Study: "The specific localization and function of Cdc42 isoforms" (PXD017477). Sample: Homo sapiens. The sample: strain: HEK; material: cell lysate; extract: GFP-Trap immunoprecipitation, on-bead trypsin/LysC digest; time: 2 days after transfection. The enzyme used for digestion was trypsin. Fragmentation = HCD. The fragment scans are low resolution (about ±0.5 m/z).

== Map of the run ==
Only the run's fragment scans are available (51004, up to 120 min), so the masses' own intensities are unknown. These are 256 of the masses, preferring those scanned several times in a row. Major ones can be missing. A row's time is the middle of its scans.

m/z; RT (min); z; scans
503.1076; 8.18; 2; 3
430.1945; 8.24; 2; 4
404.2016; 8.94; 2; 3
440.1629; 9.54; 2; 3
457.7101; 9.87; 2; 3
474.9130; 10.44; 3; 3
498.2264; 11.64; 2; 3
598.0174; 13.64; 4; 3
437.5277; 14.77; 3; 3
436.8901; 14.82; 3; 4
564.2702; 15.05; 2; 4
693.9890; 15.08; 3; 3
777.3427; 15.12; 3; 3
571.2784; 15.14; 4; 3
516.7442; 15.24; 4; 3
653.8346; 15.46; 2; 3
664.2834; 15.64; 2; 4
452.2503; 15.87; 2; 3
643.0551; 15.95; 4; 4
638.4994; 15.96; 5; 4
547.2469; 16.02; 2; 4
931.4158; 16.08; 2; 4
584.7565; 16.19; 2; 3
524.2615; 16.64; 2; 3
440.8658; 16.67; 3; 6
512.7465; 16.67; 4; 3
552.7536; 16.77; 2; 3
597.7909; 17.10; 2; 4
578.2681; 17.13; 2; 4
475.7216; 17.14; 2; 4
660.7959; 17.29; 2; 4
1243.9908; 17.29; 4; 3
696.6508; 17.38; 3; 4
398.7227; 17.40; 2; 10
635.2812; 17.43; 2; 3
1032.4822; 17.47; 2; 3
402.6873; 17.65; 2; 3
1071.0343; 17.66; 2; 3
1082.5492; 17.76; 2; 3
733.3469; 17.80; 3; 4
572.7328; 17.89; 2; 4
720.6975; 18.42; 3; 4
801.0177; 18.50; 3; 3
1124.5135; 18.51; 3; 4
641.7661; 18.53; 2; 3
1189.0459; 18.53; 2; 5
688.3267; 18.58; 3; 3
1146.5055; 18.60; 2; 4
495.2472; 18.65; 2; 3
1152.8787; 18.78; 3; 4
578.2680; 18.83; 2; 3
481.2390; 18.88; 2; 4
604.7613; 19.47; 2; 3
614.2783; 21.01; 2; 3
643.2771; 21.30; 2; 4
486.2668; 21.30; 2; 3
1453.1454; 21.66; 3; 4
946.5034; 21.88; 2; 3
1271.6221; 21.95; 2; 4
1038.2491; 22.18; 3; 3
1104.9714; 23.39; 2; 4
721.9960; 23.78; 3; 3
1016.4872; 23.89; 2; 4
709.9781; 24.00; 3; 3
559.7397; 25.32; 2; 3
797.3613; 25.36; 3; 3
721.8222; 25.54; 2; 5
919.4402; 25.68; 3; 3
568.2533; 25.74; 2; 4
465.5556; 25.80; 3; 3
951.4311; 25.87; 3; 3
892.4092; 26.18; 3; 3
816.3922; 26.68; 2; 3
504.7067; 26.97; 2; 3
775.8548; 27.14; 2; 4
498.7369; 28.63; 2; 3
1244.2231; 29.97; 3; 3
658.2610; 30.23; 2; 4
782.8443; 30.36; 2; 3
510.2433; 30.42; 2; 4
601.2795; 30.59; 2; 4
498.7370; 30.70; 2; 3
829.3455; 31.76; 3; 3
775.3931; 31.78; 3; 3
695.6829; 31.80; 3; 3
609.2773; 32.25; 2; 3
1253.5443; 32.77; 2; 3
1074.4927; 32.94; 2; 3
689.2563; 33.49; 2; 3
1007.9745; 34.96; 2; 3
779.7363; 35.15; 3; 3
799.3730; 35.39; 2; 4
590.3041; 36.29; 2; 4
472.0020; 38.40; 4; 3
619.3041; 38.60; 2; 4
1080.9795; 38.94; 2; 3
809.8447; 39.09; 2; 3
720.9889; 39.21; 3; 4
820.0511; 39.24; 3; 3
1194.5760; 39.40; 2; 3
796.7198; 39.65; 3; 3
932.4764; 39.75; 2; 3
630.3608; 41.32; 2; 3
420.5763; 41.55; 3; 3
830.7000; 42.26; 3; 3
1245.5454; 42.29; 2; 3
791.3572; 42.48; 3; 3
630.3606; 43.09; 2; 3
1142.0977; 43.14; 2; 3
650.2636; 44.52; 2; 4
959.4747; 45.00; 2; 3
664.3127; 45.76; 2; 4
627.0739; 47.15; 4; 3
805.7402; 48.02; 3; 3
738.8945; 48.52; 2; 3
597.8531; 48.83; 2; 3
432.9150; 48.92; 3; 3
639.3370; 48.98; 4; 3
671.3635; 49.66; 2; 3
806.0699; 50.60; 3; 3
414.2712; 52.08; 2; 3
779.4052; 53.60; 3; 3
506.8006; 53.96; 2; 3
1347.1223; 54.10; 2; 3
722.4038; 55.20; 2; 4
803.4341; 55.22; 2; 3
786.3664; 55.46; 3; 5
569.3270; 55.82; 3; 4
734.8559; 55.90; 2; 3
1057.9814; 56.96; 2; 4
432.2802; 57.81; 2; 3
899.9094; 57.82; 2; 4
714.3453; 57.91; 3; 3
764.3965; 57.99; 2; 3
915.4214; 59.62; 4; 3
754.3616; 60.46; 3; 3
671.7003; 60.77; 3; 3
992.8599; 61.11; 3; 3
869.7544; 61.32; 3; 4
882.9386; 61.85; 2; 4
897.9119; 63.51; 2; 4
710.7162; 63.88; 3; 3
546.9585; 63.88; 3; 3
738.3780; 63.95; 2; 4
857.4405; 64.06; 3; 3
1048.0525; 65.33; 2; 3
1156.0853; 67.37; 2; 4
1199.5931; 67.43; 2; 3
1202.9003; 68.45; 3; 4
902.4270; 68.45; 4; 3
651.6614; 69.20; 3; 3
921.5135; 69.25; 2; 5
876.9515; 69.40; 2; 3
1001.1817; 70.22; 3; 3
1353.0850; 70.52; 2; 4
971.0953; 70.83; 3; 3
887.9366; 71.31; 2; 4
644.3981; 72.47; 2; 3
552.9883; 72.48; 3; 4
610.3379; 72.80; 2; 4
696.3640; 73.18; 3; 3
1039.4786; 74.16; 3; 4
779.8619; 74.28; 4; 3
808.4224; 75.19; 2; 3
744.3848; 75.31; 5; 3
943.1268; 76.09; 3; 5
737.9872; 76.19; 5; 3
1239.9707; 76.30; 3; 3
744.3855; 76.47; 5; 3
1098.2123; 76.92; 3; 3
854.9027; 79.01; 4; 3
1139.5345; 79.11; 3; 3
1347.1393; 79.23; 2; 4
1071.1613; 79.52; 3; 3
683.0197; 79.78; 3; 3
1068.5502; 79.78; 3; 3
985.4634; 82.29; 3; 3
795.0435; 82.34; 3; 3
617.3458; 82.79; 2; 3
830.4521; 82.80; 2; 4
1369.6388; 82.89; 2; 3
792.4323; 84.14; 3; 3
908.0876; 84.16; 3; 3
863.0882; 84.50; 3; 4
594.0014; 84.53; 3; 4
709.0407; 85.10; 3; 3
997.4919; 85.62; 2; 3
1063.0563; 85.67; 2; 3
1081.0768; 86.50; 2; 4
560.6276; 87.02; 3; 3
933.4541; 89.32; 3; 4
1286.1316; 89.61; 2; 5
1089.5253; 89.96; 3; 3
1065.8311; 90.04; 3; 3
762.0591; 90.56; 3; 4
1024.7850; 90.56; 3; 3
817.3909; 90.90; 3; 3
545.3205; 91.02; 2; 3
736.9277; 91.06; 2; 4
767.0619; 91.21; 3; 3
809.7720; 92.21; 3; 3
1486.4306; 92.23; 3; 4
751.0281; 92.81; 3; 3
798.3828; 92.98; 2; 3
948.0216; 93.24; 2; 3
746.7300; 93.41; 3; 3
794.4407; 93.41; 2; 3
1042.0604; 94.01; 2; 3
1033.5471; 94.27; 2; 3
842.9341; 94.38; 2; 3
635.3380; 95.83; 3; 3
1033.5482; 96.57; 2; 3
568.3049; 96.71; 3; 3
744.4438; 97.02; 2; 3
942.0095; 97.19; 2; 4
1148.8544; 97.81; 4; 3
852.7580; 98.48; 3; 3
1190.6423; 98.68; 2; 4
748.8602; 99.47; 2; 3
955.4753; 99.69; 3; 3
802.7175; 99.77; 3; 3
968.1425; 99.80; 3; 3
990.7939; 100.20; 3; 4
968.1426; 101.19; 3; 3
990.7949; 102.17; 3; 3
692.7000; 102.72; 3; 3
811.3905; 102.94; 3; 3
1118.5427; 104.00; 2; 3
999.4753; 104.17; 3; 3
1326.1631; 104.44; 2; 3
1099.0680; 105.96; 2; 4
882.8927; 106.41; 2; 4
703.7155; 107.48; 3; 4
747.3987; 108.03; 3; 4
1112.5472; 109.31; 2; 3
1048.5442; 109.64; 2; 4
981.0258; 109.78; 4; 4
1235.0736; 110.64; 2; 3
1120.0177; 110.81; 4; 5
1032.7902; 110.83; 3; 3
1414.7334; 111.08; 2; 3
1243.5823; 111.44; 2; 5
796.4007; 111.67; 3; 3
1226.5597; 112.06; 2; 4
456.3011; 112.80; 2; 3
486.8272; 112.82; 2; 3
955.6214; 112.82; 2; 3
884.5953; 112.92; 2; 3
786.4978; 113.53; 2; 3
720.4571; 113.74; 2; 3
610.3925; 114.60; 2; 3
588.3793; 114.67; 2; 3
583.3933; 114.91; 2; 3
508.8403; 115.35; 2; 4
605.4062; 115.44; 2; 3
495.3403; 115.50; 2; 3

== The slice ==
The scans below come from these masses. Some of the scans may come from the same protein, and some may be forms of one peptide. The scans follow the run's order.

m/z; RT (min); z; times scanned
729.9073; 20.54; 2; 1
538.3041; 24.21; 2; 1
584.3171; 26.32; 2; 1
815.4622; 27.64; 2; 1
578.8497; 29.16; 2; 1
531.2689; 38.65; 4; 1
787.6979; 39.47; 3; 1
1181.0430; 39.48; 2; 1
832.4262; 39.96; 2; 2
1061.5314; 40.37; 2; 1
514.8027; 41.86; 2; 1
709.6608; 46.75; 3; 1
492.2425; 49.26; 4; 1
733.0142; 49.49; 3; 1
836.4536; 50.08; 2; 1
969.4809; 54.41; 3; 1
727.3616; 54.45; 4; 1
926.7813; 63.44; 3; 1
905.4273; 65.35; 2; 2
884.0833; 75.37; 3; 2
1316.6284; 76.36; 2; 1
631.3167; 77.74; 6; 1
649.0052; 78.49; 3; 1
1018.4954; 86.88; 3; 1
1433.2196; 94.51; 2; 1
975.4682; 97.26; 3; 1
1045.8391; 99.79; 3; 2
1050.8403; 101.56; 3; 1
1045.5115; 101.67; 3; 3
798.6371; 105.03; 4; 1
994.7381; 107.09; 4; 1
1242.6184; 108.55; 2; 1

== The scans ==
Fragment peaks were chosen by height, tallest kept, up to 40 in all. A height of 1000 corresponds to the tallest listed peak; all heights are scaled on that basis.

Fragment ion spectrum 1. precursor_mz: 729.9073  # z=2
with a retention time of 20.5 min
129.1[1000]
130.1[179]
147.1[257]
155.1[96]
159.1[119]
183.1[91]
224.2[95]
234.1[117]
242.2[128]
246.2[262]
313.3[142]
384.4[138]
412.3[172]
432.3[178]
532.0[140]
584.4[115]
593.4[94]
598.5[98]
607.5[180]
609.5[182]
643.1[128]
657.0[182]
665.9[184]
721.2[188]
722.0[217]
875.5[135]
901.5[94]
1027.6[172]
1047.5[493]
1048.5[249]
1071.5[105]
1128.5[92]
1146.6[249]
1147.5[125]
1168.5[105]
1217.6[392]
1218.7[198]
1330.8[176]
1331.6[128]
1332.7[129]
Potential peptides:
1. KLAVGDNNSKWVK [0.99]
Source protein: Ras GTPase-activating-like protein IQGAP1 (IQGAP1, P46940)
Annotation:
ion	m/z
y(1)-H2O	129.1
y(1)	147.1
Imm-W	159.1
b(2)-H2O	224.2
b(2)	242.2
y(2)	246.2
b(3)	313.3
a(4)	384.4
b(4)	412.3
y(3)	432.3
b(6)	584.4
b(11)++	607.5
y(11)++	609.5
b(12)++ or y(12)-H2O++	657.0
y(12)++	665.9
precursor-H2O++	721.2
y(7)	875.5
b(10)	1027.6
y(9)	1047.5
y(9) iso1	1048.5
y(10)-H2O	1128.5
y(10)	1146.6
y(10) iso1	1147.5
y(11)	1217.6
y(11) iso1	1218.7
y(12)	1330.8
y(12) iso1	1331.6

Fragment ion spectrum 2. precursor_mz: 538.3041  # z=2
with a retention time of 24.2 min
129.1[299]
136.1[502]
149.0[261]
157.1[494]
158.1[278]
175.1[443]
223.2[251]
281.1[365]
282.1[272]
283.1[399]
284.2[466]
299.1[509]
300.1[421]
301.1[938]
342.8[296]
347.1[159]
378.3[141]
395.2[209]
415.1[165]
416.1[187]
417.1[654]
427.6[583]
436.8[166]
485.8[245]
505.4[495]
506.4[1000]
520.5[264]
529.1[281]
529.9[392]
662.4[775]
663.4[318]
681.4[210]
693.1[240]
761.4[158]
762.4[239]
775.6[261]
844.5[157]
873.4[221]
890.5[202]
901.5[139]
Potential peptides:
1. SGRIPGIYGR [0.99]
Source protein: Structural maintenance of chromosomes protein 4 (SMC4, Q9NTJ3)
Annotation:
ion	m/z
Imm-Y	136.1
y(1)-H2O	157.1
y(1)	175.1
b(3)-H2O or y(5)++	283.1
b(3)-NH3	284.2
b(3)	301.1
y(3)-NH3	378.3
y(3)	395.2
y(6)	662.4
y(6) iso1	663.4
b(7)	681.4
y(7)	775.6
b(8)	844.5
b(9)	901.5

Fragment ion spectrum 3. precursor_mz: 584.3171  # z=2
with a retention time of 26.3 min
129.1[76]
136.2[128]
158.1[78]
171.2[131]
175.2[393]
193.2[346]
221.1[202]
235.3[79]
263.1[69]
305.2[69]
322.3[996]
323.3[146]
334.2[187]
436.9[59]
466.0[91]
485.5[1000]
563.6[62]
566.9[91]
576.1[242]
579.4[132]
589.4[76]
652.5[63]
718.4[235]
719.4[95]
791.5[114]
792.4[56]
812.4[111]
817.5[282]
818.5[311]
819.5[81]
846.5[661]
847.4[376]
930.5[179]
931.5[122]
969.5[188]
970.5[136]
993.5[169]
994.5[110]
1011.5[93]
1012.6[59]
Potential peptides:
1. GYLVRQEFR [0.99]
Source protein: Ras GTPase-activating-like protein IQGAP1 (IQGAP1, P46940)
Annotation:
ion	m/z
Imm-Y	136.2
y(1)-NH3	158.1
y(1)	175.2
a(2)	193.2
b(2)	221.1
y(2)-NH3	305.2
y(2)	322.3
b(3)	334.2
y(4)	579.4
b(5)	589.4
y(5)-NH3	718.4
y(5)-NH3 iso1	719.4
y(6)-NH3	817.5
a(7)	818.5
b(7)	846.5
b(7) iso1	847.4
y(7)-NH3	930.5
y(7)-NH3 iso1	931.5
b(8)	993.5
b(8) iso1	994.5

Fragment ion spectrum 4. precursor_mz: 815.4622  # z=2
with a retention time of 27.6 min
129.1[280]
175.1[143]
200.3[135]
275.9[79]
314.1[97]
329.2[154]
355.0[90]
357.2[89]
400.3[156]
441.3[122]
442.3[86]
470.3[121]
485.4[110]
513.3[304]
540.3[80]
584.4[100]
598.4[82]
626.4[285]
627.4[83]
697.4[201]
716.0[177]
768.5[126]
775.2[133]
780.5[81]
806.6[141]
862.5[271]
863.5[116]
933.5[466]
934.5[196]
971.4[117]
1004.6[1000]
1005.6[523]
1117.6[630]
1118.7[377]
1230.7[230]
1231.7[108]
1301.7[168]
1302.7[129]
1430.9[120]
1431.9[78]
Potential peptides:
1. AKEALIAASETLKER [0.99]
Source protein: Structural maintenance of chromosomes protein 4 (SMC4, Q9NTJ3)
Annotation:
ion	m/z
y(1)	175.1
b(2)	200.3
b(3)	329.2
b(4)	400.3
a(5)	485.4
b(5)	513.3
a(6)	598.4
b(6)	626.4
b(6) iso1	627.4
b(7)	697.4
y(13)++	716.0
b(8)	768.5
precursor-H2O++	806.6
y(7)	862.5
y(7) iso1	863.5
y(8)	933.5
y(8) iso1	934.5
y(9)	1004.6
y(9) iso1	1005.6
y(10)	1117.6
y(10) iso1	1118.7
y(11)	1230.7
y(11) iso1	1231.7
y(12)	1301.7
y(12) iso1	1302.7
y(13)	1430.9
y(13) iso1	1431.9

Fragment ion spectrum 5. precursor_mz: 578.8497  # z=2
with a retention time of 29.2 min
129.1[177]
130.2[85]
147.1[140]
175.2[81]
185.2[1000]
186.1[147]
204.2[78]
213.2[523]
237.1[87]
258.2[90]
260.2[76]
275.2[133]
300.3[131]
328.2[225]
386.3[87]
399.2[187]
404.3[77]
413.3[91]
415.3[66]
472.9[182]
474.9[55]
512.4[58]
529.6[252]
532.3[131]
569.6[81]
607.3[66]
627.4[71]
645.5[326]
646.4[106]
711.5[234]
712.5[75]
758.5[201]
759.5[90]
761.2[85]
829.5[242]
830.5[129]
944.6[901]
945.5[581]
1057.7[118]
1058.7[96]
Potential peptides:
1. VLDAIIQEKK [0.99]
Source protein: Structural maintenance of chromosomes protein 4 (SMC4, Q9NTJ3)
Annotation:
ion	m/z
y(1)-H2O	129.1
y(1)	147.1
a(2)	185.2
b(2)	213.2
y(2)-NH3	258.2
y(2)	275.2
a(3)	300.3
b(3)	328.2
y(3)-H2O	386.3
b(4)	399.2
y(3)	404.3
y(7)++	415.3
y(8)++	472.9
b(5)	512.4
y(9)++	529.6
y(4)	532.3
b(6)-H2O	607.3
y(5)-H2O	627.4
y(5)	645.5
y(5) iso1	646.4
y(6)	758.5
y(6) iso1	759.5
y(7)	829.5
y(7) iso1	830.5
y(8)	944.6
y(8) iso1	945.5
y(9)	1057.7
y(9) iso1	1058.7

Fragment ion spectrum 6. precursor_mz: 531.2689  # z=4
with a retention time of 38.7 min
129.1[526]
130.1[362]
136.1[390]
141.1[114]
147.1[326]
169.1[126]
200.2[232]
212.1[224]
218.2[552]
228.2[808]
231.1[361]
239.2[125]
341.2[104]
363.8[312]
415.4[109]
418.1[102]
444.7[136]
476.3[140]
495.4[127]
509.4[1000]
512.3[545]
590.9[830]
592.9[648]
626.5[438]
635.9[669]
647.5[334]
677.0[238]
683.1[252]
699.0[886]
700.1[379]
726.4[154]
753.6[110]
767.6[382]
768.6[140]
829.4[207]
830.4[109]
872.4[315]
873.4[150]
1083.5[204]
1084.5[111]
Potential peptides:
1. RRQNVAYEYLCHLEEAK [0.90]
Source protein: Ras GTPase-activating-like protein IQGAP1 (IQGAP1, P46940)
Annotation:
ion	m/z
a(1) or y(1)-H2O	129.1
Imm-Y	136.1
y(1)	147.1
y(2)-H2O	200.2
y(2)	218.2
y(7)++	415.4
b(7)++	444.7
y(4)	476.3
b(8)++	509.4
b(12)+++	512.3
b(9)++	590.9
b(14)+++	592.9
b(15)+++	635.9
b(10)++	647.5
b(11)++	699.0
y(6)	726.4
b(12)++	767.6
y(7)	829.4
y(7) iso1	830.4

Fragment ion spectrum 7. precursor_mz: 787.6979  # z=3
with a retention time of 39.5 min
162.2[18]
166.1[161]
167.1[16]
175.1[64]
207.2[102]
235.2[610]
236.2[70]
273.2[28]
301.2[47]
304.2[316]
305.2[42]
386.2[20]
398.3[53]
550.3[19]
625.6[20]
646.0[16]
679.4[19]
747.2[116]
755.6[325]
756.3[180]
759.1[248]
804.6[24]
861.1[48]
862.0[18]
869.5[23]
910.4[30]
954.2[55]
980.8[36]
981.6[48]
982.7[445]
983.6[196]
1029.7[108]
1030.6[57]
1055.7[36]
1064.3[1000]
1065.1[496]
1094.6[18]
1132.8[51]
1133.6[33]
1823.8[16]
Potential peptides:
1. PHYGSVLDNERLTAEEMDER [0.99]
Source protein: Ras GTPase-activating-like protein IQGAP1 (IQGAP1, P46940)
Annotation:
ion	m/z
y(1)	175.1
a(2)	207.2
b(2)	235.2
y(2)	304.2
b(3)	398.3
y(4)	550.3
y(10)++	625.6
y(5)	679.4
y(12)++	747.2
y(19)+++	755.6
y(13)++	804.6
y(14)++	861.1
b(8)	869.5
y(15)++	910.4
y(16)++	954.2
y(17)++	982.7
b(18)++	1029.7
y(18)++	1064.3
y(19)++	1132.8

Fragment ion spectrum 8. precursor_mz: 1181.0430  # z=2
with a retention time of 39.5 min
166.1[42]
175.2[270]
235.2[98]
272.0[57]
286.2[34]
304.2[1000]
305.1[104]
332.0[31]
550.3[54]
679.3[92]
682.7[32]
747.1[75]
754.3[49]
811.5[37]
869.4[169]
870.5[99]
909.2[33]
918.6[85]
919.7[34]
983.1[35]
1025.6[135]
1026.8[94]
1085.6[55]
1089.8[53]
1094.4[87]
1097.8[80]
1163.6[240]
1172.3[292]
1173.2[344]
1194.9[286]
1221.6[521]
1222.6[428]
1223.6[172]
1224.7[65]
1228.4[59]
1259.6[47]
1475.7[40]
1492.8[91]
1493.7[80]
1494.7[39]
The same neutral mass as scan 7, in a different charge state and at about the same time. Recurring here: scan 7's b(2), b(8), y(1), y(2), y(4), y(5) and y(12)++.
Potential peptides:
1. PHYGSVLDNERLTAEEMDER [0.90]
Source protein: Ras GTPase-activating-like protein IQGAP1 (IQGAP1, P46940)
Annotation:
ion	m/z
y(1)	175.2
b(2)	235.2
y(2)-H2O	286.2
y(2)	304.2
y(4)	550.3
y(5)	679.3
y(12)++	747.1
b(8)	869.4
b(8) iso1	870.5
b(19)++ or b(10)-H2O	1094.4
precursor-H2O++	1172.3
y(12)-NH3	1475.7
y(12)	1492.8
y(12) iso1	1493.7

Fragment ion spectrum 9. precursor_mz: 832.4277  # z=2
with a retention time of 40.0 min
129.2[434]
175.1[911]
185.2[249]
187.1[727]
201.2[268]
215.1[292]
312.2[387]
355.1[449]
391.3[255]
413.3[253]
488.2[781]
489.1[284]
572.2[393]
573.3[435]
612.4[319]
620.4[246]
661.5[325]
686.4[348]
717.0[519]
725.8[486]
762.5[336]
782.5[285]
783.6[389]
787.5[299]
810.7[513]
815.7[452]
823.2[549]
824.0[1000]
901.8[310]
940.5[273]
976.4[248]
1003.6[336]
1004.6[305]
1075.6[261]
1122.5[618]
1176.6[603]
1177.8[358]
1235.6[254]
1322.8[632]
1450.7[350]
Potential peptides:
1. LRCDTVVSEISTGQR [0.90]
Source protein: Probable arginine--tRNA ligase, mitochondrial (RARS2, Q5T160)
Annotation:
ion	m/z
y(1)	175.1
b(4)	488.2
b(4) iso1	489.1
b(5)-NH3	572.2
y(6)	661.5
b(7)	787.5
precursor-H2O++	823.2
y(9)	976.4
b(9)	1003.6
y(10)	1075.6
y(11)	1176.6
y(11) iso1	1177.8

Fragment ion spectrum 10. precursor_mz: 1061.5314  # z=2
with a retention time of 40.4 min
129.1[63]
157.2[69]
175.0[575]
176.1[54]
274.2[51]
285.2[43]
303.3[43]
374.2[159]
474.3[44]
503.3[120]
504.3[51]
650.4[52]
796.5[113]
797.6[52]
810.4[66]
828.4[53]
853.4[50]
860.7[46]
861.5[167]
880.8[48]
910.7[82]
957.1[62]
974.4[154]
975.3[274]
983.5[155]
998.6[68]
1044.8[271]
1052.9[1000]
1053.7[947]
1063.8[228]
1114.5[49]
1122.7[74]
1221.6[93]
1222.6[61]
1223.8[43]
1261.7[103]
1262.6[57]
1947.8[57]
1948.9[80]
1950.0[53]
Potential peptides:
1. RQNVAYEYLCHLEEAKR [0.90]
Source protein: Ras GTPase-activating-like protein IQGAP1 (IQGAP1, P46940)
Annotation:
ion	m/z
a(1)	129.1
y(1)-H2O	157.2
y(1)	175.0
y(2)	303.3
y(3)	374.2
y(4)	503.3
y(4) iso1	504.3
b(13)++	810.4
y(14)-H2O++	853.4
b(7)	861.5
b(15)++ or y(15)-H2O++	910.7
b(16)++ or y(16)-H2O++	974.4
y(16)++	983.5
precursor-H2O++	1052.9
y(10)	1261.7
y(10) iso1	1262.6
y(16)-NH3	1948.9
y(16)-NH3 iso1	1950.0

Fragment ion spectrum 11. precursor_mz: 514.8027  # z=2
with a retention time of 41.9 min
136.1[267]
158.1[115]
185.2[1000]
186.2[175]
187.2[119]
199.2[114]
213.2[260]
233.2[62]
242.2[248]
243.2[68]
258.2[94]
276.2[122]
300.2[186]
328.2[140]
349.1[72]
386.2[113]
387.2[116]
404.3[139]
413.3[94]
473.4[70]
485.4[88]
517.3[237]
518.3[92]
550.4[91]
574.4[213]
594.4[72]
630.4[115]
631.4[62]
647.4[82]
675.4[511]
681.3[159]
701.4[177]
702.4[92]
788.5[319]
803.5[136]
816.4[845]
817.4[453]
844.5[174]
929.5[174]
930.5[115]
Against scan 5, the neutral mass is about 128.09 Da lighter. The peaks in common include that scan's b(2) and b(3). Moved by the same mass: scan 5's y(3) to 276.2 (y(2) here), y(4) to 404.3 (y(3) here), y(5) to 517.3 (y(4) here), y(6) to 630.4 (y(5) here), y(7) to 701.4 (y(6) here).
Potential peptides:
1. VLDAIIQEK [0.99]
Source protein: Structural maintenance of chromosomes protein 4 (SMC4, Q9NTJ3)
Annotation:
ion	m/z
a(2)	185.2
b(2)	213.2
y(2)-H2O	258.2
y(2)	276.2
a(3)	300.2
b(3)	328.2
y(3)-H2O	386.2
y(3)-NH3	387.2
y(3)	404.3
y(4)	517.3
y(4) iso1	518.3
y(5)	630.4
y(5) iso1	631.4
y(6)	701.4
y(6) iso1	702.4
y(7)	816.4
y(7) iso1	817.4
y(8)	929.5
y(8) iso1	930.5

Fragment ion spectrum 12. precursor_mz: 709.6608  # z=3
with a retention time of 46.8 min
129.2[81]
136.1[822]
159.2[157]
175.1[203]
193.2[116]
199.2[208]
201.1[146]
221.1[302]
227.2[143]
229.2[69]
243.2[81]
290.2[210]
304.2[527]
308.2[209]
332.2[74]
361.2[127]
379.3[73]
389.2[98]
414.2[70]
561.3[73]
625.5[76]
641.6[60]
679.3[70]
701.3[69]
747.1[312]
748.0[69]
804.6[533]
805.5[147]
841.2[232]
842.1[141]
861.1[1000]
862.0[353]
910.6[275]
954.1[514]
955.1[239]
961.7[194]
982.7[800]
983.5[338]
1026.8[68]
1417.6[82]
Against scan 8, this peptide measures about 234.11 Da lighter. Shared peaks include scan 8's y(1), y(2), y(5) and y(12)++.
Potential peptides:
1. YGSVLDNERLTAEEMDER [0.99]
Source protein: Ras GTPase-activating-like protein IQGAP1 (IQGAP1, P46940)
Annotation:
ion	m/z
Imm-Y	136.1
y(1)	175.1
a(2)	193.2
b(2)	221.1
b(3)-H2O	290.2
y(2)	304.2
b(3)	308.2
a(4)	379.3
b(4)-H2O	389.2
y(10)++	625.5
y(5)	679.3
y(12)++	747.1
y(13)++	804.6
y(14)++	861.1
y(15)++	910.6
y(16)++	954.1
y(17)++	982.7

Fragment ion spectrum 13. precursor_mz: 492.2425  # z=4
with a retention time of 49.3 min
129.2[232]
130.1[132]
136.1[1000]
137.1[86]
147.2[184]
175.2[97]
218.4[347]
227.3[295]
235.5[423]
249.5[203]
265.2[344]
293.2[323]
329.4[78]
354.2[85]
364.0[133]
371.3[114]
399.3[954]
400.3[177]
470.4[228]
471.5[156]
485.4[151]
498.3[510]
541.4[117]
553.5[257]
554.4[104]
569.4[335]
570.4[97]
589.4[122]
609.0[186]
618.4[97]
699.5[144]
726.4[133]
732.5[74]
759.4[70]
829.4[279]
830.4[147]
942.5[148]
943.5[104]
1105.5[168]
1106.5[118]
Relative to scan 6, the neutral mass is about 156.11 Da lighter. Recurring here: that scan's y(1), y(2), y(6) and y(7).
Potential peptides:
1. RQNVAYEYLCHLEEAK [0.90]
Source protein: Ras GTPase-activating-like protein IQGAP1 (IQGAP1, P46940)
Annotation:
ion	m/z
a(1) or y(1)-H2O	129.2
Imm-Y	136.1
y(1)	147.2
y(2)	218.4
y(3)-H2O	329.4
a(3)	371.3
b(3)	399.3
b(3) iso1	400.3
a(4)	470.4
b(4)	498.3
a(5)	541.4
y(9)++	553.5
b(5) or b(9)++	569.4
y(5)	589.4
y(10)-H2O++	609.0
y(11)++	699.5
y(6)	726.4
b(6)	732.5
y(7)	829.4
y(7) iso1	830.4
y(8)	942.5
y(8) iso1	943.5
y(9)	1105.5
y(9) iso1	1106.5

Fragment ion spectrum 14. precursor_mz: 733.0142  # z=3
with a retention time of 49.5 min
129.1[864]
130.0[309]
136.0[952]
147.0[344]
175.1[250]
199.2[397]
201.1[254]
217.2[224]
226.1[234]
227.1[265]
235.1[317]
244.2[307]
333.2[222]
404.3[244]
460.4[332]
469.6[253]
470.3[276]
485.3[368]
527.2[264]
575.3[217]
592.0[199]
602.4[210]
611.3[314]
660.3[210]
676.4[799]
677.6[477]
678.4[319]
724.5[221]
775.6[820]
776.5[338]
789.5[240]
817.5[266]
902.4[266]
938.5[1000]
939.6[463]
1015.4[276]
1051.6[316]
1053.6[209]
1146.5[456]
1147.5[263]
Potential peptides:
1. MDKYNFDTMIYVTDKGQK [0.90]
Source protein: Probable arginine--tRNA ligase, mitochondrial (RARS2, Q5T160)
Annotation:
ion	m/z
y(1)-H2O	129.1
Imm-Y	136.0
y(1)	147.0
y(4)	460.4
y(5)	575.3
y(10)++	592.0
y(6)	676.4
y(7)	775.6
y(7) iso1	776.5
y(8)	938.5
y(8) iso1	939.6
b(8)	1015.4
y(9)	1051.6
b(9)	1146.5
b(9) iso1	1147.5

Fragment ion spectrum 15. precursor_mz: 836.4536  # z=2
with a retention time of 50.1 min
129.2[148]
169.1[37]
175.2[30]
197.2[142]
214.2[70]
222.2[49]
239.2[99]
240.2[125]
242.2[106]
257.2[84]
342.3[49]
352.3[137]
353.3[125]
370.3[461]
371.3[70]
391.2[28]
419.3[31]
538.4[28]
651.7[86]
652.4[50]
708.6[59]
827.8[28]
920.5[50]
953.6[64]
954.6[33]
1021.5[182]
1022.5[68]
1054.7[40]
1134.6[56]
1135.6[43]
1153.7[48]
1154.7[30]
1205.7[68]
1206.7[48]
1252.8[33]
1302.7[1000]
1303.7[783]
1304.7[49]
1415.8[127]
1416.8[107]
Potential peptides:
1. KQIPAITCIQSQWR [0.90]
Source protein: Ras GTPase-activating-like protein IQGAP1 (IQGAP1, P46940)
Annotation:
ion	m/z
y(1)	175.2
b(2)-H2O	239.2
b(2)-NH3	240.2
b(2)	257.2
a(3)	342.3
b(3)-H2O	352.3
b(3)	370.3
b(3) iso1	371.3
b(5)	538.4
y(11)++	651.7
y(12)++	708.6
y(7)	920.5
y(8)	1021.5
y(8) iso1	1022.5
y(9)	1134.6
y(9) iso1	1135.6
y(10)	1205.7
y(10) iso1	1206.7
y(11)	1302.7
y(11) iso1	1303.7
y(12)	1415.8
y(12) iso1	1416.8

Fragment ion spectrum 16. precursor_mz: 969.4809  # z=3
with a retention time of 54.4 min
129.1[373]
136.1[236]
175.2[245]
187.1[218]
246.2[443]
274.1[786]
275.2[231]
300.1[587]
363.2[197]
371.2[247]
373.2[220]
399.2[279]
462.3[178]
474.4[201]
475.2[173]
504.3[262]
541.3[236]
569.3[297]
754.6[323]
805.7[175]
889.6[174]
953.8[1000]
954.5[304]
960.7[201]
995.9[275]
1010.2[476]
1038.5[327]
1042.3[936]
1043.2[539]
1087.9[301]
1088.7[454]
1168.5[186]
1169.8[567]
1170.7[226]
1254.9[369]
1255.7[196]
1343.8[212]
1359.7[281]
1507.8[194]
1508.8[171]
Potential peptides:
1. SPDVGLYGVIPECGETYHSDLAEAKKK [0.90]
Source protein: Ras GTPase-activating-like protein IQGAP1 (IQGAP1, P46940)
Annotation:
ion	m/z
y(1)-H2O	129.1
Imm-Y	136.1
b(3)	300.1
a(4)	371.2
b(4)	399.2
y(4)	474.4
a(6)	541.3
b(6)	569.3
y(17)++	953.8
y(18)++	1010.2
y(20)++	1087.9
y(21)++	1169.8
y(23)++	1254.9

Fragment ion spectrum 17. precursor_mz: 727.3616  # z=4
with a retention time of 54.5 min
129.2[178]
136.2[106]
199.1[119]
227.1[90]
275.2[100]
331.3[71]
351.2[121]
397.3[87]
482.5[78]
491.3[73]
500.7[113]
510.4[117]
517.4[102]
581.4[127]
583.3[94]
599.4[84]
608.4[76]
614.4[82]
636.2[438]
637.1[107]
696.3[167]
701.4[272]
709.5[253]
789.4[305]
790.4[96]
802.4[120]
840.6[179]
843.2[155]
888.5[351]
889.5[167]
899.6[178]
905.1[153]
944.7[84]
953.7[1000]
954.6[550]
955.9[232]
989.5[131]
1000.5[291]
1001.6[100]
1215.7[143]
Potential peptides:
1. SPDVGLYGVIPECGETYHSDLAEAKKK [0.90]
Source protein: Ras GTPase-activating-like protein IQGAP1 (IQGAP1, P46940)
Annotation:
ion	m/z
y(1)-H2O	129.2
Imm-Y	136.2
y(2)	275.2
b(12)++	614.4
y(17)+++	636.2
b(8)	789.4
b(8) iso1	790.4
y(15)++	840.6
b(9)	888.5
b(9) iso1	889.5
y(16)++	905.1
y(17)-H2O++	944.7
y(17)++	953.7
y(9)	989.5

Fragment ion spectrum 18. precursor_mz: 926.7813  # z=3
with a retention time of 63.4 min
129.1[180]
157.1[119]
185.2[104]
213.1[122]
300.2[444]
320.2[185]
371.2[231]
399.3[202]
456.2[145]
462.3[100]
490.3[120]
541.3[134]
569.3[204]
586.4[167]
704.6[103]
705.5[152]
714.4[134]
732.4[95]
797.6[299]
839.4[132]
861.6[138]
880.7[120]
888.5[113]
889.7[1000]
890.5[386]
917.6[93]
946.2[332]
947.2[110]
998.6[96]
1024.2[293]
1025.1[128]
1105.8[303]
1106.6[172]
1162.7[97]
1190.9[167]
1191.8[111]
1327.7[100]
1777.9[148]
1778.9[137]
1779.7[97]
Compared with scan 17, this peptide measures about 128.10 Da lighter. Shared peaks include scan 17's b(9). Moved by the same mass, divided by the ion's charge: scan 17's y(9) to 861.6 (y(8) here), y(17)++ to 889.7 (y(16)++ here).
Potential peptides:
1. SPDVGLYGVIPECGETYHSDLAEAKK [0.90]
Source protein: Ras GTPase-activating-like protein IQGAP1 (IQGAP1, P46940)
Annotation:
ion	m/z
y(1)-H2O	129.1
a(2)	157.1
b(2)	185.2
b(3)	300.2
a(4)	371.2
b(4)	399.3
b(5)	456.2
a(6)	541.3
b(6)	569.3
b(7)-H2O	714.4
b(7)	732.4
y(8)	861.6
b(9)	888.5
y(16)++	889.7
y(17)++	946.2
y(9)	998.6
y(19)++	1024.2
y(20)++	1105.8
y(22)++	1190.9
y(16)	1777.9
y(16) iso1	1778.9

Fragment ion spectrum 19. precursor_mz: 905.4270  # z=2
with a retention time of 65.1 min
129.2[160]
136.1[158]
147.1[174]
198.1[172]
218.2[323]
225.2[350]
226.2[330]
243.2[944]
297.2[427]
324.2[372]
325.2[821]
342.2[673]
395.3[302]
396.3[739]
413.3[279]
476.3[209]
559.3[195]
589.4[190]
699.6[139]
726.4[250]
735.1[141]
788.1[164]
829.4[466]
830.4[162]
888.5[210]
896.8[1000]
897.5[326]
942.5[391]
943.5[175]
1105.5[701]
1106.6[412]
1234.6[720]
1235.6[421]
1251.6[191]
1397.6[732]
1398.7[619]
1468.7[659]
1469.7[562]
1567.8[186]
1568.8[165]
Against scan 13, the neutral mass is about 156.10 Da lighter. The peaks in common include that scan's y(1), y(2), y(5), y(6), y(7), y(8), y(9) and y(11)++. Shifted by that mass: scan 13's b(3) to 243.2 (b(2) here), b(4) to 342.2 (b(3) here).
Potential peptides:
1. QNVAYEYLCHLEEAK [0.90]
Source protein: Ras GTPase-activating-like protein IQGAP1 (IQGAP1, P46940)
Annotation:
ion	m/z
y(1)-H2O	129.2
Imm-Y	136.1
y(1)	147.1
y(2)	218.2
b(2)-H2O	225.2
b(2)	243.2
b(3)-H2O	324.2
b(3)-NH3	325.2
b(3)	342.2
b(4)-H2O	395.3
b(4)-NH3	396.3
b(4)	413.3
y(4)	476.3
b(5)-NH3	559.3
y(5)	589.4
y(11)++	699.6
y(6)	726.4
y(12)++	735.1
y(7)	829.4
y(7) iso1	830.4
precursor-H2O++	896.8
y(8)	942.5
y(8) iso1	943.5
y(9)	1105.5
y(9) iso1	1106.6
y(10)	1234.6
y(10) iso1	1235.6
y(11)	1397.6
y(11) iso1	1398.7
y(12)	1468.7
y(12) iso1	1469.7
y(13)	1567.8
y(13) iso1	1568.8

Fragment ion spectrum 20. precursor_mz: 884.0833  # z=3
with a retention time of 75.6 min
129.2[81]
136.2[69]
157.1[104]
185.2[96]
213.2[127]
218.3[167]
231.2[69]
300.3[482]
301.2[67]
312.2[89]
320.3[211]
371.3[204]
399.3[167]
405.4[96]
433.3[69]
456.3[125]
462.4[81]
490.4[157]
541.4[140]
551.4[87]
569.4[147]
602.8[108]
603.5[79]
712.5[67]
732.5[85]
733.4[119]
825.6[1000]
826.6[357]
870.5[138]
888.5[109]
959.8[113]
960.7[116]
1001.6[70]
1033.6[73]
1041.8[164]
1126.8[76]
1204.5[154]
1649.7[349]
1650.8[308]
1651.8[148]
Compared with scan 18, the neutral mass is about 128.09 Da lighter. The peaks in common include that scan's b(2), b(3), b(4), b(5), b(6), b(7) and b(9). Shifted by that mass, divided by the ion's charge: that scan's y(8) to 733.4 (y(7) here), y(9) to 870.5 (y(8) here), y(16) to 1649.7 (y(15) here), y(16)++ to 825.6 (y(15)++ here), y(20)++ to 1041.8 (y(19)++ here).
Potential peptides:
1. SPDVGLYGVIPECGETYHSDLAEAK [0.90]
Source protein: Ras GTPase-activating-like protein IQGAP1 (IQGAP1, P46940)
Annotation:
ion	m/z
y(1)-H2O	129.2
Imm-Y	136.2
a(2)	157.1
b(2)	185.2
y(2)	218.3
b(3)	300.3
a(4)	371.3
b(4)	399.3
b(5)	456.3
a(6)	541.4
b(6)-H2O	551.4
b(6)	569.4
y(13)++	712.5
b(7)	732.5
y(7)	733.4
y(15)++	825.6
y(8)	870.5
b(9)	888.5
b(18)++ or y(18)++	959.8
b(10)	1001.6
y(9)	1033.6
y(19)++	1041.8
y(21)++	1126.8
y(15)	1649.7
y(15) iso1	1650.8

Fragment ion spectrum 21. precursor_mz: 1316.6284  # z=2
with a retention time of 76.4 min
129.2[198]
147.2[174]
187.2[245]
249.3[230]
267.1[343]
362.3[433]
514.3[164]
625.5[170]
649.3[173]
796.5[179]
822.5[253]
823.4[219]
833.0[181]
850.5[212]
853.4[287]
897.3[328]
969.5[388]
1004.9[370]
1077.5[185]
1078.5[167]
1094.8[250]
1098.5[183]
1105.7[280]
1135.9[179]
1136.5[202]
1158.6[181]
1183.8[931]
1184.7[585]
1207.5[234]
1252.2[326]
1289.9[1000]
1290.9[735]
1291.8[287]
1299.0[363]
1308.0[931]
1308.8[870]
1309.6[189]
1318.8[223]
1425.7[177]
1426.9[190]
Potential peptides:
1. EHPDAWTRVDTILEFSQNMNTK [0.90]
Source protein: Exportin-1 (XPO1, O14980)
Annotation:
ion	m/z
y(1)-H2O	129.2
y(1)	147.2
b(2)	267.1
y(3)	362.3
y(7)	822.5
y(8)	969.5
y(18)++	1077.5
y(9)	1098.5
y(20)++	1183.8
b(10)	1207.5
y(21)++	1252.2
precursor-H2O++	1308.0
y(12)	1425.7
y(12) iso1	1426.9

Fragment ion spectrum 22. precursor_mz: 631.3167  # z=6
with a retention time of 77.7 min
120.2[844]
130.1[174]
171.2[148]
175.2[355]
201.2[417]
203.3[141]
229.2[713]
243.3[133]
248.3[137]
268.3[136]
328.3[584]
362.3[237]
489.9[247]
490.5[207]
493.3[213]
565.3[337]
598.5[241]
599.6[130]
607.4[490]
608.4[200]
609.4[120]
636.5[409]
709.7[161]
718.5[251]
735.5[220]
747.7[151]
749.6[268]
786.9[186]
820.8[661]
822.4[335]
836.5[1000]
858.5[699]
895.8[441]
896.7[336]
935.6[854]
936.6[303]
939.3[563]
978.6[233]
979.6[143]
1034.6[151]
Potential peptides:
1. MAQEVLTHLKEHPDAWTRVDTILEFSQNMNTK [0.90]
Source protein: Exportin-1 (XPO1, O14980)
Annotation:
ion	m/z
Imm-F	120.2
y(1)-NH3	130.1
a(2)	175.2
b(2)	203.3
y(2)	248.3
y(3)	362.3
y(4)	493.3
y(5)	607.4
y(5) iso1	608.4
b(12)++	709.7
y(6)	735.5
b(20)+++	786.9
b(21)+++ or y(14)++	820.8
y(7)	822.4
b(22)+++	858.5
b(23)+++	895.8
b(24)+++	939.3

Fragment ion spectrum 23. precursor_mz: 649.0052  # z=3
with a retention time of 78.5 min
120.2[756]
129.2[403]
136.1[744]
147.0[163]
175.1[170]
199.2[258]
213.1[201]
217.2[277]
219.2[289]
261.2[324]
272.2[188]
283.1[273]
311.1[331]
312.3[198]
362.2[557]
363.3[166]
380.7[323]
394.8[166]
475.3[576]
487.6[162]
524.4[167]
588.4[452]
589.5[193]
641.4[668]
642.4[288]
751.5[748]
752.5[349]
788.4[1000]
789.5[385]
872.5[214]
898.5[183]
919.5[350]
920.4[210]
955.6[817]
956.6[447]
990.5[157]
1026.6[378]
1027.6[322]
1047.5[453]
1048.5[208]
Potential peptides:
1. QRLNEFMAGFYIITNK [0.95]
Source protein: Structural maintenance of chromosomes protein 4 (SMC4, Q9NTJ3)
Annotation:
ion	m/z
Imm-F	120.2
y(1)-H2O	129.2
Imm-Y	136.1
y(1)	147.0
y(2)	261.2
y(3)	362.2
y(3) iso1	363.3
b(6)++	394.8
y(4)	475.3
b(9)++	524.4
y(5)	588.4
y(5) iso1	589.5
b(5)	641.4
b(5) iso1	642.4
y(6)	751.5
y(6) iso1	752.5
b(6)	788.4
b(6) iso1	789.5
y(7)	898.5
b(7)	919.5
b(7) iso1	920.4
y(8)	955.6
y(8) iso1	956.6
b(8)	990.5
y(9)	1026.6
b(9)	1047.5
b(9) iso1	1048.5

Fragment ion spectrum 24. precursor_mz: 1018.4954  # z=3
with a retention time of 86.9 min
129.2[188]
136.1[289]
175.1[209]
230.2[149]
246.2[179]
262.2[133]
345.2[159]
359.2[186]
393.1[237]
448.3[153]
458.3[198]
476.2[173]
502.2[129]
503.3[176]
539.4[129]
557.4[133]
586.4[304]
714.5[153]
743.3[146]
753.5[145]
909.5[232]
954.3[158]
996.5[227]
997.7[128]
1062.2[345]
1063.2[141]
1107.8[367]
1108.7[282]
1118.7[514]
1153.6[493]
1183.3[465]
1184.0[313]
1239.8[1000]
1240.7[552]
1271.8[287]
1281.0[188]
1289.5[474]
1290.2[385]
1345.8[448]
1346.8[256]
Potential peptides:
1. MGSSLVIEISEEEVNKMESQLQNDSKK picked at isotope +1 [0.25]
2. MGSSLVIEISEEEVN[+0.9840]KMESQLQNDSKK [0.25]
3. MGSSLVIEISEEEVNKMESQ[+0.9840]LQNDSKK [0.15]
4. MGSSLVIEISEEEVNKMESQLQ[+0.9840]NDSKK [0.10]
5. something unlisted [0.25]
Source protein: Structural maintenance of chromosomes protein 4 (SMC4, Q9NTJ3), if the peptide is right
Annotation (top candidate):
ion	m/z
y(1)-H2O or y(2)-H2O++	129.2
y(3)-NH3 or b(4)-H2O	345.2
a(5)	448.3
b(5)-H2O	458.3
b(5)	476.2
b(6)-H2O	557.4
b(14)-H2O++	743.3
y(16)++	954.3
y(18)++	1062.2
y(19)++	1118.7
y(20)++	1183.3
y(21)++	1239.8
y(22)++	1289.5
y(23)++	1345.8

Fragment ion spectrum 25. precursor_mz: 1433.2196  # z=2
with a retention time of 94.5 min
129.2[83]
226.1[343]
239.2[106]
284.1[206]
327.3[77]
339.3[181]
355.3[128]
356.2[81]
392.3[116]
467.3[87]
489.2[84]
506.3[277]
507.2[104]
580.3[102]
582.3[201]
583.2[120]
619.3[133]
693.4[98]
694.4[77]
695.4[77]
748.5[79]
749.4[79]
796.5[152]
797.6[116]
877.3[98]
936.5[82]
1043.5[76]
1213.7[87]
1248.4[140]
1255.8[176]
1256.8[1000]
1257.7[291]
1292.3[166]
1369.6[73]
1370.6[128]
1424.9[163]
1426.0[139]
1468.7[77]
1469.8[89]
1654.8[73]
Potential peptides:
1. LGLAPQIQDLYGKVDFTEEEINNMK [0.99]
Source protein: Ras GTPase-activating-like protein IQGAP1 (IQGAP1, P46940)
Annotation:
ion	m/z
y(1)-H2O	129.2
b(3)	284.1
a(4)	327.3
b(4)	355.3
y(3)	392.3
y(4)-NH3	489.2
y(4)	506.3
y(4) iso1	507.2
b(6)	580.3
y(5)	619.3
b(7)	693.4
y(6)	748.5
y(7)	877.3
b(9)	936.5
y(11)	1369.6
y(12)	1468.7

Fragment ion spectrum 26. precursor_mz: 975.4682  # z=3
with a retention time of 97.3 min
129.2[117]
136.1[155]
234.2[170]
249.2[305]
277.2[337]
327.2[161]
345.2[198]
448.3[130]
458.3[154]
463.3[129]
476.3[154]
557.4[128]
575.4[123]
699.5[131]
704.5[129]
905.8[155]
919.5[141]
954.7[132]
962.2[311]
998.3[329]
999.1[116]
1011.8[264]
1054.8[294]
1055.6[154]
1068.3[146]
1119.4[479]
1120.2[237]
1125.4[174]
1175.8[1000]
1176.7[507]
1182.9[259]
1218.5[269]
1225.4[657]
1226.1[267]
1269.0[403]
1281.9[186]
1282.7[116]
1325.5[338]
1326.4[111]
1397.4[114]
Potential peptides:
1. MGSSLVIEISEEEVNKMESQLQNDSK [0.99]
Source protein: Structural maintenance of chromosomes protein 4 (SMC4, Q9NTJ3)
Annotation:
ion	m/z
y(1)-H2O	129.2
y(2)	234.2
b(4)-H2O	345.2
a(5)	448.3
b(5)-H2O	458.3
y(4)	463.3
b(5)	476.3
b(6)-H2O	557.4
b(6)	575.4
y(6)	704.5
y(8)	919.5
y(16)++	954.7
y(17)++	998.3
y(18)++	1054.8
y(19)++	1119.4
y(20)++	1175.8
y(21)++	1225.4
y(22)++	1281.9
y(23)++	1325.5
y(25)++	1397.4

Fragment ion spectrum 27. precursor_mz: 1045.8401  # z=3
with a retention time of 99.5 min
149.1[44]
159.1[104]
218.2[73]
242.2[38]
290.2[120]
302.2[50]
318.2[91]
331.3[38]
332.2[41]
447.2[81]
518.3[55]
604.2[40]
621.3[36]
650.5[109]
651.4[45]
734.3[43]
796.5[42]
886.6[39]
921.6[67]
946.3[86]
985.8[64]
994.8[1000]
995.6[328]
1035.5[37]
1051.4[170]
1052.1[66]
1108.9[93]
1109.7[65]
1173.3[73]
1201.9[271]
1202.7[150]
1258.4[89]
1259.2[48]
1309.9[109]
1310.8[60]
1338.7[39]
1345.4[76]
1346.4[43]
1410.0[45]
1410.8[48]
Potential peptides:
1. WMEACLGEDLPPTTELEEGLRN[+0.9840]GVYLAK [0.85]
2. something unlisted [0.15]
Source protein: Ras GTPase-activating-like protein IQGAP1 (IQGAP1, P46940)
Annotation:
ion	m/z
Imm-W	159.1
y(2)	218.2
a(2)	290.2
b(2)	318.2
y(3)	331.3
b(3)	447.2
b(4)	518.3
b(5)	621.3
y(6)	650.5
y(6) iso1	651.4
b(6)	734.3
y(14)++	796.5
y(8)	921.6
y(17)++	946.3
y(18)-H2O++	985.8
y(18)++	994.8
b(9)	1035.5
y(19)++ or b(19)++	1051.4
y(20)++	1108.9
y(21)++	1173.3
y(22)++	1201.9
y(23)++	1258.4
y(24)++	1309.9
y(25)++	1345.4
y(26)++	1410.0

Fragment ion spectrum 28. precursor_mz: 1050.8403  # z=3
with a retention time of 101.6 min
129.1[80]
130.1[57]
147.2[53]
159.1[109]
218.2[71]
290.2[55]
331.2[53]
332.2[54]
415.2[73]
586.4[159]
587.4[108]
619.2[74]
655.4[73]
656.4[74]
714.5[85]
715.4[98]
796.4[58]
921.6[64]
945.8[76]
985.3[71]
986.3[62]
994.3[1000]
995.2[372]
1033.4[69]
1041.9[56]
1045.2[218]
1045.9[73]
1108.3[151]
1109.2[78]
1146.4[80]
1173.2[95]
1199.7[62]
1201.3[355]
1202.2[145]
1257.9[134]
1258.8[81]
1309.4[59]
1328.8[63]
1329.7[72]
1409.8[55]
Compared with scan 27, this peptide measures about 15.00 Da heavier. Shared peaks include that scan's y(2), y(3), y(18)++, y(23)++ and y(24)++.
Potential peptides:
1. WM[+15.9949]EACLGEDLPPTTELEEGLRNGVYLAK [0.90]
Source protein: Ras GTPase-activating-like protein IQGAP1 (IQGAP1, P46940)
Annotation:
ion	m/z
y(1)-H2O	129.1
y(1)	147.2
Imm-W	159.1
y(2)	218.2
y(3)	331.2
b(5)-H2O	619.2
y(17)++	945.8
y(18)++	994.3
precursor-H2O+++	1045.2
y(20)++	1108.3
b(10)-H2O	1146.4
y(22)++	1201.3
y(23)++	1257.9
y(24)++	1309.4

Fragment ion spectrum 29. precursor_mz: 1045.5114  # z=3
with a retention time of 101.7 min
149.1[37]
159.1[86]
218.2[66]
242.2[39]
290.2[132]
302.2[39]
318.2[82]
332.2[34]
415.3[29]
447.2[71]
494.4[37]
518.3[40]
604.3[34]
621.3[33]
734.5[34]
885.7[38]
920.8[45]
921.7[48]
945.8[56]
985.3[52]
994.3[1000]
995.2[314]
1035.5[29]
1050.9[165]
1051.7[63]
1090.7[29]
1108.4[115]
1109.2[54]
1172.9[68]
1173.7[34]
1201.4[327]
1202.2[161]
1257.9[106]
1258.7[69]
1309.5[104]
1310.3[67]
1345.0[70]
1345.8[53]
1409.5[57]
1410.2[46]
Against scan 27, the neutral mass is about 0.99 Da lighter. Shared peaks include that scan's b(9), y(2), y(18)++, y(21)++, y(23)++, y(24)++, y(25)++ and y(26)++.
Potential peptides:
1. WMEACLGEDLPPTTELEEGLRNGVYLAK [0.90]
Source protein: Ras GTPase-activating-like protein IQGAP1 (IQGAP1, P46940)
Annotation:
ion	m/z
Imm-W	159.1
y(2)	218.2
a(2)	290.2
b(2)	318.2
b(3)	447.2
y(4)	494.4
b(4)	518.3
b(5)	621.3
b(6)	734.5
y(8)	920.8
y(17)++	945.8
y(18)-H2O++	985.3
y(18)++	994.3
b(9)	1035.5
y(19)++	1050.9
y(10)	1090.7
y(20)++ or b(20)++	1108.4
y(21)++	1172.9
y(22)++	1201.4
y(23)++	1257.9
y(24)++	1309.5
y(25)++	1345.0
y(26)++	1409.5

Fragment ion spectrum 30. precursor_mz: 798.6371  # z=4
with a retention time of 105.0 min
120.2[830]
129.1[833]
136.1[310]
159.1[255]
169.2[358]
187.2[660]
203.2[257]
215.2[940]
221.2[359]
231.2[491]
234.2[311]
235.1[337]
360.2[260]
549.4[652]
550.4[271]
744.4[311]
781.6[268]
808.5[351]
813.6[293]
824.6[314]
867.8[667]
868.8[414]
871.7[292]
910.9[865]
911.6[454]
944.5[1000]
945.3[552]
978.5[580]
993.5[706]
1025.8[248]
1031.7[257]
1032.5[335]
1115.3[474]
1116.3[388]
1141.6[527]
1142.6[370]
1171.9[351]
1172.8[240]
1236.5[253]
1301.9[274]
Potential peptides:
1. VDFTEEEINNMKTELEKYGIQMPAFSK [0.99]
Source protein: Ras GTPase-activating-like protein IQGAP1 (IQGAP1, P46940)
Annotation:
ion	m/z
Imm-F	120.2
y(1)-H2O	129.1
Imm-Y	136.1
a(2)	187.2
b(2)	215.2
y(2)	234.2
y(5)	549.4
y(5) iso1	550.4
y(20)+++	781.6
y(7)	808.5
y(21)+++	824.6
y(22)+++	867.8
y(15)++	871.7
y(23)+++	910.9
y(24)+++	944.5
y(9)	978.5
y(25)+++	993.5
y(26)-H2O+++ or b(17)++	1025.8
y(26)+++	1031.7
y(19)++	1115.3
y(10)	1141.6
y(10) iso1	1142.6
y(20)++	1171.9
y(21)++	1236.5

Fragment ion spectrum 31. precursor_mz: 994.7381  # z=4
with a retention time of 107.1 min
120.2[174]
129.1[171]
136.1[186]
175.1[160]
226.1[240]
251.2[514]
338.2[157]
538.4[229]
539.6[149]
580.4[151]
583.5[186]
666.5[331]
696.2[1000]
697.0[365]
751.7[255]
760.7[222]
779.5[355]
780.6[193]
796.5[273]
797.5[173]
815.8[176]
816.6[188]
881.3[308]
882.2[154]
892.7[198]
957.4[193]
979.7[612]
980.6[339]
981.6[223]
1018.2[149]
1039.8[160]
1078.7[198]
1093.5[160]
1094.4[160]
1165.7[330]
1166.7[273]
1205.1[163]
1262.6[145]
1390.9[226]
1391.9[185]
Potential peptides:
1. LHSLEETFGCGYLNDFNTACLQEPQSVSILQHLLR [0.90]
Source protein: Probable arginine--tRNA ligase, mitochondrial (RARS2, Q5T160)
Annotation:
ion	m/z
Imm-F	120.2
Imm-Y	136.1
y(1)	175.1
b(4)++	226.1
b(2)	251.2
b(3)	338.2
y(4)	538.4
b(5)	580.4
y(10)++	583.5
y(5)	666.5
y(12)++	696.2
y(13)++ or y(20)-H2O+++	760.7
y(6)	779.5
y(6) iso1	780.6
y(15)++	881.3
y(7)	892.7
y(8)	979.7
y(8) iso1	980.6
y(9)	1078.7
y(10)	1165.7
y(10) iso1	1166.7
y(12)	1390.9
y(12) iso1	1391.9

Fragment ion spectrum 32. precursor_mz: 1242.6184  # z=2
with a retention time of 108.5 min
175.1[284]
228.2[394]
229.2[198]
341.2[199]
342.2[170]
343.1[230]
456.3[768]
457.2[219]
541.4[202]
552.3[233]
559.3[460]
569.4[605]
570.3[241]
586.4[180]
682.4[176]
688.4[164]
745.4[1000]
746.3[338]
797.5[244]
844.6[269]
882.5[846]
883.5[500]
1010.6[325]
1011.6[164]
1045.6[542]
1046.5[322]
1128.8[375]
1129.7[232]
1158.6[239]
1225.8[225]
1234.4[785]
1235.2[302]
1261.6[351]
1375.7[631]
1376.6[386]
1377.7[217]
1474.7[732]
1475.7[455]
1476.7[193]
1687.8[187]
Potential peptides:
1. LDINLLDNVVNCLYHGEGAQQR [0.90]
Source protein: Exportin-1 (XPO1, O14980)
Annotation:
ion	m/z
y(1)	175.1
b(2)	229.2
b(3)	342.2
b(4)	456.3
b(4) iso1	457.2
a(5)	541.4
b(5)-NH3	552.3
y(5)	559.3
b(5)	569.4
b(5) iso1	570.3
b(6)	682.4
y(6)	688.4
y(7)	745.4
y(7) iso1	746.3
b(7)	797.5
y(15)++	844.6
y(8)	882.5
y(8) iso1	883.5
b(9)	1010.6
b(9) iso1	1011.6
y(9)	1045.6
y(9) iso1	1046.5
y(20)++	1128.8
y(10)	1158.6
y(11)	1261.6
y(12)	1375.7
y(12) iso1	1376.6
y(13)	1474.7
y(13) iso1	1475.7
y(15)	1687.8

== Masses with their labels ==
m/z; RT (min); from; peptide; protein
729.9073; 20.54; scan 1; KLAVGDNNSKWVK; IQGAP1
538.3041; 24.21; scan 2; SGRIPGIYGR; SMC4
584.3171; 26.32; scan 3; GYLVRQEFR; IQGAP1
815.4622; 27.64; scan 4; AKEALIAASETLKER; SMC4
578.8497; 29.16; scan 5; VLDAIIQEKK; SMC4
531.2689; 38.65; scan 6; RRQNVAYEYLCHLEEAK; IQGAP1
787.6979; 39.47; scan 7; PHYGSVLDNERLTAEEMDER; IQGAP1
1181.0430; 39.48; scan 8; PHYGSVLDNERLTAEEMDER; IQGAP1
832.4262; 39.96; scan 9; LRCDTVVSEISTGQR; RARS2
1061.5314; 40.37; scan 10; RQNVAYEYLCHLEEAKR; IQGAP1
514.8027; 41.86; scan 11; VLDAIIQEK; SMC4
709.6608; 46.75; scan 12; YGSVLDNERLTAEEMDER; IQGAP1
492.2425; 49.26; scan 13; RQNVAYEYLCHLEEAK; IQGAP1
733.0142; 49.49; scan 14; MDKYNFDTMIYVTDKGQK; RARS2
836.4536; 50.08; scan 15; KQIPAITCIQSQWR; IQGAP1
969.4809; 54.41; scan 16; SPDVGLYGVIPECGETYHSDLAEAKKK; IQGAP1
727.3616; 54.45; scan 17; SPDVGLYGVIPECGETYHSDLAEAKKK; IQGAP1
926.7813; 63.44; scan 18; SPDVGLYGVIPECGETYHSDLAEAKK; IQGAP1
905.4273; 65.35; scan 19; QNVAYEYLCHLEEAK; IQGAP1
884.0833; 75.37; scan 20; SPDVGLYGVIPECGETYHSDLAEAK; IQGAP1
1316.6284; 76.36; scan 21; EHPDAWTRVDTILEFSQNMNTK; XPO1
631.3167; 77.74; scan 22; MAQEVLTHLKEHPDAWTRVDTILEFSQNMNTK; XPO1
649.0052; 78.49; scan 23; QRLNEFMAGFYIITNK; SMC4
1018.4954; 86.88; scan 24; MGSSLVIEISEEEVNKMESQLQNDSKK picked at isotope +1 (only a guess); SMC4, if the peptide is right
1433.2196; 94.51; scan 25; LGLAPQIQDLYGKVDFTEEEINNMK; IQGAP1
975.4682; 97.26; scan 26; MGSSLVIEISEEEVNKMESQLQNDSK; SMC4
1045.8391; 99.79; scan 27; WMEACLGEDLPPTTELEEGLRN[+0.9840]GVYLAK; IQGAP1
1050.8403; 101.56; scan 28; WM[+15.9949]EACLGEDLPPTTELEEGLRNGVYLAK; IQGAP1
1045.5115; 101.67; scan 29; WMEACLGEDLPPTTELEEGLRNGVYLAK; IQGAP1
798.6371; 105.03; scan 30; VDFTEEEINNMKTELEKYGIQMPAFSK; IQGAP1
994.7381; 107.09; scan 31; LHSLEETFGCGYLNDFNTACLQEPQSVSILQHLLR; RARS2
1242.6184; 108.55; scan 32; LDINLLDNVVNCLYHGEGAQQR; XPO1

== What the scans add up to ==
- Scans 1, 3, 6, 7, 8, 10, 12, 13, 15, 16, 17, 18, 19, 20, 25, 27, 28, 29 and 30: 15 peptides of Ras GTPase-activating-like protein IQGAP1 (IQGAP1, P46940). These scans cover residues 15-80, 162-201, 648-687, 758-766 and 774-787 of its 1657 residues.
- Scans 2, 4, 5, 11, 23 and 26: 6 peptides of Structural maintenance of chromosomes protein 4 (SMC4, Q9NTJ3). These scans cover residues 523-537, 599-618, 763-788 and 1130-1145 of its 1288 residues. Scan 24 may belong here too.
- Scans 9, 14 and 31: 3 peptides of Probable arginine--tRNA ligase, mitochondrial (RARS2, Q5T160). These scans cover residues 72-86, 334-351 and 470-504 of its 578 residues.
- Scans 21, 22 and 32: 3 peptides of Exportin-1 (XPO1, O14980). These scans cover residues 23-76 of its 1071 residues.